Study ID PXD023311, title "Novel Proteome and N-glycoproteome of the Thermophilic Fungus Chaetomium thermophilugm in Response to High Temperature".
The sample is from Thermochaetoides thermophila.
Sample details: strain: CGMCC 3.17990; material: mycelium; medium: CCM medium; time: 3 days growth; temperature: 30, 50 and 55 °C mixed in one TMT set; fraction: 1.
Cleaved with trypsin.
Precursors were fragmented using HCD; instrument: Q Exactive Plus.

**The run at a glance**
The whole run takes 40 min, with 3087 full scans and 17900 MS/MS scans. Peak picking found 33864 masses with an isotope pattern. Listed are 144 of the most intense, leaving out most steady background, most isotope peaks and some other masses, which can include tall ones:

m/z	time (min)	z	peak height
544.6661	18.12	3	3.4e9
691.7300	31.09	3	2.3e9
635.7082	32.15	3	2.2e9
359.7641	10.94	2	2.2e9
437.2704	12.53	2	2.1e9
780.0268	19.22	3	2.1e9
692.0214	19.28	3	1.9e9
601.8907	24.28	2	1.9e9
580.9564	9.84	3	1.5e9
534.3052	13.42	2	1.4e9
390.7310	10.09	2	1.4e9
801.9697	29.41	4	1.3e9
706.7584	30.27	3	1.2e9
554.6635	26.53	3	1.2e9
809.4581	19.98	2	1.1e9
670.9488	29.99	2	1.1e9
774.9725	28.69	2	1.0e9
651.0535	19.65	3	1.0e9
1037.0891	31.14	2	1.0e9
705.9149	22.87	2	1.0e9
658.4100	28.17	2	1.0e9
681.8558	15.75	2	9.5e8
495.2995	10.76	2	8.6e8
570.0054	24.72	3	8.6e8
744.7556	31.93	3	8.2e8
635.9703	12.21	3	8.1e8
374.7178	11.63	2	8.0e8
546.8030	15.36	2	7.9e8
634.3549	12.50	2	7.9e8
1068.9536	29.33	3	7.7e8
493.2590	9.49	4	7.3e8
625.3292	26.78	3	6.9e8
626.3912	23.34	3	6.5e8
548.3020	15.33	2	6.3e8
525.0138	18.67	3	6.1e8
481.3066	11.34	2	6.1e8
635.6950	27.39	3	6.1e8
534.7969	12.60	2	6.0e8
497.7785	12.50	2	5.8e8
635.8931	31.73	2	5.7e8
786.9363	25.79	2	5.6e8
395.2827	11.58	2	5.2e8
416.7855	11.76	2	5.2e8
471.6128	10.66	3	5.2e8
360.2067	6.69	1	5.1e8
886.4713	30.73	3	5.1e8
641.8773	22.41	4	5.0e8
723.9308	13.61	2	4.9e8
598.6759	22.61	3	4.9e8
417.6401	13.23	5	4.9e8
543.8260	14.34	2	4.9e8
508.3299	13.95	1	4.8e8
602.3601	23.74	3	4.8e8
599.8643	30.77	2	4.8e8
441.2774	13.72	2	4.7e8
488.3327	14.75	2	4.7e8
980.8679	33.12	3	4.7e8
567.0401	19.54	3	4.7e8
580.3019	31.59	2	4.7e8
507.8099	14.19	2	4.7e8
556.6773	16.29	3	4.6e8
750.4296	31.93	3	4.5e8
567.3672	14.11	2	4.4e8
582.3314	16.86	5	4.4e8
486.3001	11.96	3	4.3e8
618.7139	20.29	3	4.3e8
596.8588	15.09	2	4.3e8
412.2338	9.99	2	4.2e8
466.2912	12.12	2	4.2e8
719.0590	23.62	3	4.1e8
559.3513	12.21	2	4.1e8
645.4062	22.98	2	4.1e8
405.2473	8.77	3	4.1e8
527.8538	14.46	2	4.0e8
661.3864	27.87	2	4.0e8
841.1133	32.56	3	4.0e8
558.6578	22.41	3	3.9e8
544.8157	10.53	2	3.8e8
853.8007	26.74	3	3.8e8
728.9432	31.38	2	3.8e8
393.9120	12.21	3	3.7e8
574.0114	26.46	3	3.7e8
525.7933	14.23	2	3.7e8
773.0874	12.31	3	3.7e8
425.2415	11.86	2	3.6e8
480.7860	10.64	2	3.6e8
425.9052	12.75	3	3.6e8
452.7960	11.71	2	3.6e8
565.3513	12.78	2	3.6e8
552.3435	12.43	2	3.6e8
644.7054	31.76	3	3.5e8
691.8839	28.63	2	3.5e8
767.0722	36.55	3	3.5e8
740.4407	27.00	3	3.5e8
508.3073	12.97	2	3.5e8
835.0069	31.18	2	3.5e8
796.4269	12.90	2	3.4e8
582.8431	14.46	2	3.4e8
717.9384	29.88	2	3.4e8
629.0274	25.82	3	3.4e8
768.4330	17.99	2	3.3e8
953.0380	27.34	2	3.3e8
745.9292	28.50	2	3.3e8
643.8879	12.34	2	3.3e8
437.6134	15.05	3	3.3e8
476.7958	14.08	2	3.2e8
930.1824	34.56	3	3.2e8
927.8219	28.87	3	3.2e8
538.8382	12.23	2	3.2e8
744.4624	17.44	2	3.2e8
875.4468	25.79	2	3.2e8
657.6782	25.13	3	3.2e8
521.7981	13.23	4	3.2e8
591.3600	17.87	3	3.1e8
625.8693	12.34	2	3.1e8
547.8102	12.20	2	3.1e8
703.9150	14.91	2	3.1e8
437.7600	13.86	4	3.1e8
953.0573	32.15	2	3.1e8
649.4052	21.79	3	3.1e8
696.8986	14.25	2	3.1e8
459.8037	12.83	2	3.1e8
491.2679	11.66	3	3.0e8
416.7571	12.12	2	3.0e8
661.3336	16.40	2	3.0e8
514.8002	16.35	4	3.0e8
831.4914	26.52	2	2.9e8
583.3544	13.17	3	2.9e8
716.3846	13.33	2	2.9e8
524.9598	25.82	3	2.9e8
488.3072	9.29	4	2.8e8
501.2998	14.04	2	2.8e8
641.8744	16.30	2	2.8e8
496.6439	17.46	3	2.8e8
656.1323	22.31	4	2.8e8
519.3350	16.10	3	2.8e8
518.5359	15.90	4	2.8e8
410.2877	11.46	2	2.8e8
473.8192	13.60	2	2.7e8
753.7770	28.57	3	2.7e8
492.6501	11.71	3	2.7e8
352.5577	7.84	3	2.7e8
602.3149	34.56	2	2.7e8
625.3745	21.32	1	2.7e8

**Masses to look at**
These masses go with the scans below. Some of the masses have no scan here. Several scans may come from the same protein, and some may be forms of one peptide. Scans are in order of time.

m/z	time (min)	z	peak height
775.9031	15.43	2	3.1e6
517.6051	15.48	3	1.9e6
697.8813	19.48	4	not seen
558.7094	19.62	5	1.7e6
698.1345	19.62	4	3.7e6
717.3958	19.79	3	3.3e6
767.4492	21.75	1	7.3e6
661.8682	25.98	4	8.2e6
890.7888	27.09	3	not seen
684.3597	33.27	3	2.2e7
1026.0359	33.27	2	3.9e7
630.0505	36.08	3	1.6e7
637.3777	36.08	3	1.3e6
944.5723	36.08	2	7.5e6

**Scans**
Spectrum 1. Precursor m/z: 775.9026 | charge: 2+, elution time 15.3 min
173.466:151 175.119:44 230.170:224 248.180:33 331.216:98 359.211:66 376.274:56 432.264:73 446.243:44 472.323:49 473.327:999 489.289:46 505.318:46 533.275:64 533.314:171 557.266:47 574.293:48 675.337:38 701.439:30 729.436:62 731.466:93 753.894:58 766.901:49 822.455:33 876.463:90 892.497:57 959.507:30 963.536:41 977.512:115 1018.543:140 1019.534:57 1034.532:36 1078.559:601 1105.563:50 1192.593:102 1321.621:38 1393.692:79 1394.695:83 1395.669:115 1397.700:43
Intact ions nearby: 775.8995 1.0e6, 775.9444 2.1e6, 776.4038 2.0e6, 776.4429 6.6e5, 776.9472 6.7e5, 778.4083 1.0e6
Ranked matches:
* [TMT6plex]-ESSPFVTPQSSR (prob. 99%)
Source protein: Nucleoporin NUP159 (NUP159, G0SBS8, Chaetomium thermophilum)
What each peak is:
* 230.170 = cleaved tag
* 977.512 = b7
* 1192.593 = y11
* 331.216 = a1
* 876.463 = b6
* 359.211 = b1
* 533.275 = b3
* 1105.563 = y10
* 766.901 = parent-H2O++
* 574.293 = y5
* 557.266 = y5-NH3
* 175.119 = y1
* 446.243 = b2
* 675.337 = y6
* 959.507 = b7-H2O
Probably mixed in: [TMT6plex]-TTTPVYADPK[TMT6plex], charge 2, m/z 775.94; its peaks: y1 376.274, b2 432.264, y2 473.327, b3 533.314, b5 729.436, y5 822.455, b6 892.497, b7 963.536, b8 1078.559

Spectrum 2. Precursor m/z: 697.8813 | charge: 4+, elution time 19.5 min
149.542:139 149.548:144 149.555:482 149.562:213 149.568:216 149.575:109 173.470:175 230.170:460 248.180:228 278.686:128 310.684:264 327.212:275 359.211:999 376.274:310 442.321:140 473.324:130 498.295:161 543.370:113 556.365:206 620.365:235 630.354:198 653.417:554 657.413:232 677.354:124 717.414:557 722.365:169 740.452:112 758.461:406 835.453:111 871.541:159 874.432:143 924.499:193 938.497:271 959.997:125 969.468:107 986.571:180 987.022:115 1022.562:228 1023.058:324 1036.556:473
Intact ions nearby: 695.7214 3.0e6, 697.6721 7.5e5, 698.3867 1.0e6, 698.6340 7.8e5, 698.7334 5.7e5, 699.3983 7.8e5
Ranked matches:
* [TMT6plex]-VITNTLDENEC[Carbamidomethyl]K[TMT6plex]PVPPM[Oxidation]K[TMT6plex] (prob. 99%)
Source protein: Succinate dehydrogenase [ubiquinone] flavoprotein subunit, mitochondrial (CTHT_0057970, G0SCP6, Chaetomium thermophilum)
What each peak is:
* 359.211 = y4++
* 717.414 = y4
* 653.417 = y4-CH4SO
* 1036.556 = b14++
* 230.170 = cleaved tag
* 758.461 = b5
* 376.274 = y1
* 327.212 = y4-CH4SO++
* 938.497 = b12++
* 310.684 = y3++
* 620.365 = y3
* 657.413 = b4
* 556.365 = y3-CH4SO
* 986.571 = b7
* 871.541 = b6
* 442.321 = b2
* 278.686 = y3-CH4SO++
* 987.022 = b13++
* 543.370 = b3
* 740.452 = b5-H2O

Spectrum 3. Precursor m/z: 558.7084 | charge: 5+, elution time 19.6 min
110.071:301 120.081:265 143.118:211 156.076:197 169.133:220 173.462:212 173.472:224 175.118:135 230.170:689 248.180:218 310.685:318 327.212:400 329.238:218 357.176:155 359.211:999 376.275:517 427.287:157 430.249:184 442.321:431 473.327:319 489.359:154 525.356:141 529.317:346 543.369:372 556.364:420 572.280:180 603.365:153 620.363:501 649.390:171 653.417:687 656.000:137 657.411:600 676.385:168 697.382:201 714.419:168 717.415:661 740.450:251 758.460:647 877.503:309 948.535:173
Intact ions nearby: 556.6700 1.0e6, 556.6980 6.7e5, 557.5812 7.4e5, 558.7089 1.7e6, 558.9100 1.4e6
Ranked matches:
* [TMT6plex]-VITNTLDENEC[Carbamidomethyl]K[TMT6plex]PVPPM[Oxidation]K[TMT6plex] via the M+1 peak (prob. 85%)
Source protein: Succinate dehydrogenase [ubiquinone] flavoprotein subunit, mitochondrial (CTHT_0057970, G0SCP6, Chaetomium thermophilum)
What each peak is:
* 359.211 = y4++
* 230.170 = cleaved tag
* 653.417 = y4-CH4SO
* 717.415 = y4
* 758.460 = b5
* 657.411 = b4
* 376.275 = y1
* 620.363 = y3
* 442.321 = b2
* 556.364 = y3-CH4SO
* 327.212 = y4-CH4SO++
* 543.369 = b3
* 310.685 = y3++
* 740.450 = b5-H2O
* 329.238 = b1
* 714.419 = int C[Carbamidomethyl]K[TMT6plex]PV
* 525.356 = b3-H2O

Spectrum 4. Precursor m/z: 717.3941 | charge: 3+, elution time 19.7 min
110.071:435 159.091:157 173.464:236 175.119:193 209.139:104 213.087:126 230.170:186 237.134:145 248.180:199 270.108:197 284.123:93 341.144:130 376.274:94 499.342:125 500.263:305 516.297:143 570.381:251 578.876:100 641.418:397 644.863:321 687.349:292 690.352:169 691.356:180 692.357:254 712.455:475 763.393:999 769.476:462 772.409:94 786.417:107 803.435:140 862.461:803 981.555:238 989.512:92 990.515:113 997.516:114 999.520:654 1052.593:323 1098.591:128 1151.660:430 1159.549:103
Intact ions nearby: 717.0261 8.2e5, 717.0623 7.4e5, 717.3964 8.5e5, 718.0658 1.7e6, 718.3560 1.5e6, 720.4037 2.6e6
Ranked matches:
* [TMT6plex]-GLVAAAGPDAVHVATTESVR (prob. 99%)
Source protein: Nucleoporin NUP159 (NUP159, G0SBS8, Chaetomium thermophilum)
What each peak is:
* 763.393 = y7
* 862.461 = y8
* 999.520 = y9
* 712.455 = b6
* 769.476 = b7
* 110.071 = Imm-H
* 1151.660 = b11
* 641.418 = b5
* 1052.593 = b10
* 644.863 = b12++
* 500.263 = y9++
* 692.357 = y6
* 570.381 = b4
* 981.555 = b9
* 270.108 = int GPD
* 175.119 = y1
* 230.170 = cleaved tag
* 691.356 = y13++
* 237.134 = int VH
* 341.144 = int AGPD
* 1098.591 = y10
* 213.087 = int PD
* 499.342 = b3
* 209.139 = int VH-CO
* 284.123 = int PDA

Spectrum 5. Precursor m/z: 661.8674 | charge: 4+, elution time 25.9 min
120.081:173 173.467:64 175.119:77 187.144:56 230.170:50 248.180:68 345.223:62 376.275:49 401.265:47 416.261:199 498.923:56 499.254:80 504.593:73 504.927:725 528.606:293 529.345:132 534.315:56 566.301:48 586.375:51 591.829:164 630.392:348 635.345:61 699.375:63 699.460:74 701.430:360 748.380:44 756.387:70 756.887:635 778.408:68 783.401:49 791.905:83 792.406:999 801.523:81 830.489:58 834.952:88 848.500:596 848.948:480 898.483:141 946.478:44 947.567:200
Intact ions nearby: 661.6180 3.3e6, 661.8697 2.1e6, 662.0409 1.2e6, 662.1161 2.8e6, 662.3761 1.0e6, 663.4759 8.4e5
Ranked matches:
* [TMT6plex]-K[TMT6plex]VDHEDSQDALVFATIAVAR via the M+1 peak (prob. 99%)
Source protein: 26S proteasome regulatory subunit rpn9-like protein (CTHT_0048730, G0SB34, Chaetomium thermophilum)
What each peak is:
* 792.406 = b10++
* 504.927 = b9+++
* 756.887 = b9++
* 848.500 = y8
* 848.948 = b11++
* 701.430 = y7
* 630.392 = y6
* 528.606 = b10+++
* 947.567 = y9
* 416.261 = y4
* 120.081 = Imm-F
* 591.829 = b6++
* 898.483 = b12++
* 529.345 = y5
* 801.523 = b3
* 175.119 = y1
* 699.375 = b8++
* 345.223 = y3
* 635.345 = b7++
* 830.489 = y8-H2O
* 534.315 = b5++
* 230.170 = cleaved tag
* 783.401 = b10-H2O++
* 566.301 = b11+++
* 401.265 = b3++
* 748.380 = b9-NH3++

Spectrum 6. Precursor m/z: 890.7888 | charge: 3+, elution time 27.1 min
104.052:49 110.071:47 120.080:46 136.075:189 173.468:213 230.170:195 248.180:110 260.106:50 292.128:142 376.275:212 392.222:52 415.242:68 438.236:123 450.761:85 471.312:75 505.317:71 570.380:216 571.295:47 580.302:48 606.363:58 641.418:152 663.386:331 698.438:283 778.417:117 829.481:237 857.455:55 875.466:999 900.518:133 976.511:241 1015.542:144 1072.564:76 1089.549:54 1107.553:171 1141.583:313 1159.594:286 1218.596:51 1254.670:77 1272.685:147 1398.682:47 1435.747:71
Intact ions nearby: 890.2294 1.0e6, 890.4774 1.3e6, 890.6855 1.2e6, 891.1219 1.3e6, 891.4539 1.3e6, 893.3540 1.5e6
Ranked matches:
* [TMT6plex]-QLVAGMADGSIYQMTPDGTEK[TMT6plex] (prob. 99%)
Source protein: Nucleoporin NUP159 (NUP159, G0SBS8, Chaetomium thermophilum)
What each peak is:
* 875.466 = y6
* 663.386 = y4
* 1141.583 = b10-H2O
* 1159.594 = b10
* 698.438 = b5
* 976.511 = y7
* 829.481 = b6
* 570.380 = b3
* 376.275 = y1
* 230.170 = cleaved tag
* 136.075 = Imm-Y
* 1107.553 = y8
* 641.418 = b4
* 1272.685 = b11
* 1015.542 = b8
* 292.128 = int YQ
* 900.518 = b7
* 438.236 = y6++
* 778.417 = y5
* 1254.670 = b11-H2O
* 1072.564 = b9
* 471.312 = b2
* 505.317 = y2
* 1435.747 = b12
* 606.363 = y3
* 857.455 = y6-H2O
* 1089.549 = y8-H2O
* 1218.596 = y9-NH3
* 260.106 = int QM
* 104.052 = Imm-M
* 1398.682 = y10

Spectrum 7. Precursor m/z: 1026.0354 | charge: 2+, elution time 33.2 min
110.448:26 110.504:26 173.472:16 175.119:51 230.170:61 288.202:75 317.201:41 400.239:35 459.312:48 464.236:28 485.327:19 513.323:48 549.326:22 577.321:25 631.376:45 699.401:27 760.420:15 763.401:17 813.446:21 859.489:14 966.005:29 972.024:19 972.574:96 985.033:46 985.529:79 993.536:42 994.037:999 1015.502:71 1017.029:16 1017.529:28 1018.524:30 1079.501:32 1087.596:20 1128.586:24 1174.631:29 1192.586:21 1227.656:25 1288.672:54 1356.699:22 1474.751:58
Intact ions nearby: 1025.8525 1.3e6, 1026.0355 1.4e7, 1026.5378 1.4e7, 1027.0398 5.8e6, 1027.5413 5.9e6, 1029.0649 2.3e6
Ranked matches:
* [TMT6plex]-SM[Oxidation]IWNSDLVETLELR (prob. 99%)
Source protein: Succinate dehydrogenase [ubiquinone] flavoprotein subunit, mitochondrial (CTHT_0057970, G0SCP6, Chaetomium thermophilum)
What each peak is:
* 994.037 = parent-CH4SO++
* 972.574 = y8
* 288.202 = y2
* 1015.502 = b7-CH4SO
* 230.170 = cleaved tag
* 1474.751 = y12
* 1288.672 = y11
* 175.119 = y1
* 513.323 = b3-CH4SO
* 631.376 = y5
* 317.201 = b1
* 400.239 = b2-CH4SO
* 1079.501 = b7
* 1174.631 = y10
* 1017.529 = parent-NH3++
* 464.236 = b2
* 699.401 = b4-CH4SO
* 1227.656 = b9-CH4SO
* 577.321 = b3
* 1128.586 = b8-CH4SO
* 549.326 = a3
* 1356.699 = b10-CH4SO
* 1192.586 = b8
* 813.446 = b5-CH4SO
* 1087.596 = y9
* 763.401 = b4
* 1017.029 = parent-H2O++
* 760.420 = y6
* 859.489 = y7

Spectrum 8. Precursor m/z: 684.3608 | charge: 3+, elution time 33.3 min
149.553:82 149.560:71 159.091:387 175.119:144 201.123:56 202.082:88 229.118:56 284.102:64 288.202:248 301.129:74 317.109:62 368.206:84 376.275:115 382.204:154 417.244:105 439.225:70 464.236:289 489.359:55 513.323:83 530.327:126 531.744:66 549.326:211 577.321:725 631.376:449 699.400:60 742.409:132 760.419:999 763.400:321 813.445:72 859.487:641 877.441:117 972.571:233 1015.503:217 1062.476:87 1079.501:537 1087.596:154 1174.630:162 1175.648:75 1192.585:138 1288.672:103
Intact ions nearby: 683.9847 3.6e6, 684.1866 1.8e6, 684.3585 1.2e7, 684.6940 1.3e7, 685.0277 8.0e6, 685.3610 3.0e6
The same neutral mass as scan 7, at another charge and at about the same time. Recurring here: scan 7's y2, y5, y6, y7, y8, y9, y10 and y11.
Ranked matches:
* [TMT6plex]-SM[Oxidation]IWNSDLVETLELR (prob. 99%)
Source protein: Succinate dehydrogenase [ubiquinone] flavoprotein subunit, mitochondrial (CTHT_0057970, G0SCP6, Chaetomium thermophilum)
What each peak is:
* 760.419 = y6
* 577.321 = b3
* 859.487 = y7
* 1079.501 = b7
* 631.376 = y5
* 159.091 = Imm-W
* 763.400 = b4
* 464.236 = b2
* 288.202 = y2
* 972.571 = y8
* 1015.503 = b7-CH4SO
* 549.326 = a3
* 1174.630 = y10
* 1087.596 = y9
* 175.119 = y1
* 1192.585 = b8
* 742.409 = y6-H2O
* 530.327 = y4
* 877.441 = b5
* 417.244 = y3
* 1288.672 = y11
* 202.082 = int NS
* 1062.476 = b7-NH3
* 513.323 = b3-CH4SO
* 301.129 = int WN
* 813.445 = b5-CH4SO
* 317.109 = int NSD
* 699.400 = b4-CH4SO
* 229.118 = int DL
* 201.123 = int DL-CO

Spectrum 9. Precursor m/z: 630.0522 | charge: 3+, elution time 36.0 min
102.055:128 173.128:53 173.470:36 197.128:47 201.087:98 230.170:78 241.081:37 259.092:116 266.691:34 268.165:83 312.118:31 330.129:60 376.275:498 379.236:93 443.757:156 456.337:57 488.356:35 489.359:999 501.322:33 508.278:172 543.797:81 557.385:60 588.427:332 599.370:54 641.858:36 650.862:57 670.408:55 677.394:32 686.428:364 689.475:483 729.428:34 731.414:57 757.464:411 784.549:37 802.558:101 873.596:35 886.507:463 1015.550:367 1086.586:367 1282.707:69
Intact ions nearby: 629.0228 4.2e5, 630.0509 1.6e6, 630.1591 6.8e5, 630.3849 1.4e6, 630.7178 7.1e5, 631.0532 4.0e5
Ranked matches:
* [TMT6plex]-LLTEAEEALTVLK[TMT6plex] (prob. 99%)
Source protein: Nucleoporin NUP159 (NUP159, G0SBS8, Chaetomium thermophilum)
What each peak is:
* 489.359 = y2
* 376.275 = y1
* 689.475 = y4
* 886.507 = b6
* 757.464 = b5
* 1015.550 = b7
* 1086.586 = b8
* 686.428 = b4
* 588.427 = y3
* 102.055 = Imm-E
* 259.092 = int EE
* 802.558 = y5
* 201.087 = int EA
* 230.170 = cleaved tag
* 1282.707 = b10-H2O
* 330.129 = int EAE
* 557.385 = b3
* 456.337 = b2
* 241.081 = int EE-H2O
* 784.549 = y5-H2O
* 873.596 = y6
* 312.118 = int EAE-H2O

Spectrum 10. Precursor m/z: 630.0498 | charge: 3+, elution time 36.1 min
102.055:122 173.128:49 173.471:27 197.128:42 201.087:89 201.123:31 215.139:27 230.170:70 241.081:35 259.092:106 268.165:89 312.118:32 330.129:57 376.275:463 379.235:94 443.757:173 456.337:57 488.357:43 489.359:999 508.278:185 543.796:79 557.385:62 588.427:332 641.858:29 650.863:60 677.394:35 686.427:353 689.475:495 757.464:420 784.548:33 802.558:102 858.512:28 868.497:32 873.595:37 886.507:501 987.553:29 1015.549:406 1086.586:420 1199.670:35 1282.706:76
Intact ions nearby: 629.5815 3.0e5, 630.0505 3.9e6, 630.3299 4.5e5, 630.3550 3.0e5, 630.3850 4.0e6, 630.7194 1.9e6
The same precursor as scan 9 and at about the same time. The peaks in common include that scan's b7, b8, y1, y2, y3, y4, y5 and y6.
Ranked matches:
* [TMT6plex]-LLTEAEEALTVLK[TMT6plex] (prob. 99%)
Source protein: Nucleoporin NUP159 (NUP159, G0SBS8, Chaetomium thermophilum)
What each peak is:
* 489.359 = y2
* 886.507 = b6
* 689.475 = y4
* 376.275 = y1
* 757.464 = b5
* 1086.586 = b8
* 1015.549 = b7
* 686.427 = b4
* 588.427 = y3
* 102.055 = Imm-E
* 259.092 = int EE
* 802.558 = y5
* 201.087 = int EA
* 1282.706 = b10-H2O
* 230.170 = cleaved tag
* 557.385 = b3
* 456.337 = b2
* 330.129 = int EAE
* 173.128 = int TV-CO
* 197.128 = int LT-H2O
* 873.595 = y6
* 1199.670 = b9
* 241.081 = int EE-H2O
* 784.548 = y5-H2O
* 868.497 = b6-H2O
* 312.118 = int EAE-H2O
* 201.123 = int TV
* 987.553 = a7
* 858.512 = a6
* 215.139 = int LT

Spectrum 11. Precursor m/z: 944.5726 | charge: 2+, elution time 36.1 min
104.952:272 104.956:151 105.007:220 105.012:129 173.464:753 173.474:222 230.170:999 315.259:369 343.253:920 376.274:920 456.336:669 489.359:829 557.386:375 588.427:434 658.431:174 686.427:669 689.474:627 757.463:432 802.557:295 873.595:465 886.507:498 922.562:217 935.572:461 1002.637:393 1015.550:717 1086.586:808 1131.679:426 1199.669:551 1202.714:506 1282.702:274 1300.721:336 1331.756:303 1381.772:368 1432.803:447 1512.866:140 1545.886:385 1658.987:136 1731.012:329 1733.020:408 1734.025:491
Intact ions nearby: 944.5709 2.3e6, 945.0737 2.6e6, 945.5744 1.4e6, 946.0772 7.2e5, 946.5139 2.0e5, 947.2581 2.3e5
Same neutral mass as scan 10, at another charge and at about the same time. Recurring here: that scan's b8, b9, y1, y2, y3, y4, y5 and y6.
Ranked matches:
* [TMT6plex]-LLTEAEEALTVLK[TMT6plex] (prob. 99%)
Source protein: Nucleoporin NUP159 (NUP159, G0SBS8, Chaetomium thermophilum)
What each peak is:
* 230.170 = cleaved tag
* 343.253 = b1
* 376.274 = y1
* 489.359 = y2
* 1086.586 = b8
* 1015.550 = b7
* 686.427 = b4
* 456.336 = b2
* 689.474 = y4
* 1199.669 = b9
* 1202.714 = y9
* 886.507 = b6
* 873.595 = y6
* 935.572 = parent-H2O++
* 1432.803 = y11
* 588.427 = y3
* 757.463 = b5
* 1131.679 = y8
* 1002.637 = y7
* 1545.886 = y12
* 557.386 = b3
* 315.259 = a1
* 1381.772 = b11-H2O
* 1300.721 = b10
* 1331.756 = y10
* 802.557 = y5
* 1282.702 = b10-H2O
* 658.431 = a4
* 1512.866 = b12

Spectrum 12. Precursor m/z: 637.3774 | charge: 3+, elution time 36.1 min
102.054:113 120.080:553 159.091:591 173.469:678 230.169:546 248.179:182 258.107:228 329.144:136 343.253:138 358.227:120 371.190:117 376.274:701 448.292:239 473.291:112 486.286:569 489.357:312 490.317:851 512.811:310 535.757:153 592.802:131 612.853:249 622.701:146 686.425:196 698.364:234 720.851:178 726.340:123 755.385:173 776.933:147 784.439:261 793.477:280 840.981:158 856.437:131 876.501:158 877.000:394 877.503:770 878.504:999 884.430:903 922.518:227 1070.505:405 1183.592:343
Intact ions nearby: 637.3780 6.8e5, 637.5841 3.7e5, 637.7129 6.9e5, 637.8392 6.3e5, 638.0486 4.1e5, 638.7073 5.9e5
Ranked matches:
* [TMT6plex]-LLTEAEEALTVLK[TMT6plex], carrying a sodium ion in place of a proton (+21.982 Da) at an undetermined site (prob. 25%)
Source protein: Nucleoporin NUP159 (NUP159, G0SBS8, Chaetomium thermophilum), if the peptide is right
What each peak is:
* 376.274 = y1
* 230.169 = cleaved tag
* 489.357 = y2
* 512.811 = y7++
* 784.439 = y12++
* 612.853 = y9++
* 686.425 = b4
* 343.253 = b1
* 102.054 = Imm-E

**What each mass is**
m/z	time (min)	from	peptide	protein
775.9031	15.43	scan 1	[TMT6plex]-ESSPFVTPQSSR	NUP159
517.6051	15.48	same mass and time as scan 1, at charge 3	[TMT6plex]-ESSPFVTPQSSR	NUP159
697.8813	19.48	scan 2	[TMT6plex]-VITNTLDENEC[Carbamidomethyl]K[TMT6plex]PVPPM[Oxidation]K[TMT6plex]	Succinate dehydrogenase [ubiquinone] flavoprotein subunit, mitochondrial (G0SCP6)
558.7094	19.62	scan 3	[TMT6plex]-VITNTLDENEC[Carbamidomethyl]K[TMT6plex]PVPPM[Oxidation]K[TMT6plex] via the M+1 peak	Succinate dehydrogenase [ubiquinone] flavoprotein subunit, mitochondrial (G0SCP6)
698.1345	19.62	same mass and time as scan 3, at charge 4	[TMT6plex]-VITNTLDENEC[Carbamidomethyl]K[TMT6plex]PVPPM[Oxidation]K[TMT6plex] via the M+1 peak	Succinate dehydrogenase [ubiquinone] flavoprotein subunit, mitochondrial (G0SCP6)
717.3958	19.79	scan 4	[TMT6plex]-GLVAAAGPDAVHVATTESVR	NUP159
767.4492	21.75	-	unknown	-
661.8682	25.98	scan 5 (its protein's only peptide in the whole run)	[TMT6plex]-K[TMT6plex]VDHEDSQDALVFATIAVAR via the M+1 peak	26S proteasome regulatory subunit rpn9-like protein (G0SB34) (rests on one peptide)
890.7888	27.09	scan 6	[TMT6plex]-QLVAGMADGSIYQMTPDGTEK[TMT6plex]	NUP159
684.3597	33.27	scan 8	[TMT6plex]-SM[Oxidation]IWNSDLVETLELR	Succinate dehydrogenase [ubiquinone] flavoprotein subunit, mitochondrial (G0SCP6)
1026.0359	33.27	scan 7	[TMT6plex]-SM[Oxidation]IWNSDLVETLELR	Succinate dehydrogenase [ubiquinone] flavoprotein subunit, mitochondrial (G0SCP6)
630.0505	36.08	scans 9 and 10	[TMT6plex]-LLTEAEEALTVLK[TMT6plex]	NUP159
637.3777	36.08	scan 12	[TMT6plex]-LLTEAEEALTVLK[TMT6plex] + a sodium ion in place of a proton (+21.982 Da) (site open) (only a guess)	NUP159, if the peptide is right
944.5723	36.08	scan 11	[TMT6plex]-LLTEAEEALTVLK[TMT6plex]	NUP159

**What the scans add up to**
- Scans 1, 4, 6, 9, 10 and 11: 4 peptides of Nucleoporin NUP159 (NUP159, G0SBS8, Chaetomium thermophilum). These scans cover residues 64-83, 217-237, 1295-1307 and 1395-1406 of its 1481 residues. Scan 12 may belong here too.
- Scans 2, 3, 7 and 8: 2 peptides of Succinate dehydrogenase [ubiquinone] flavoprotein subunit, mitochondrial (CTHT_0057970, G0SCP6, Chaetomium thermophilum). These scans cover residues 557-571 and 629-646 of its 649 residues.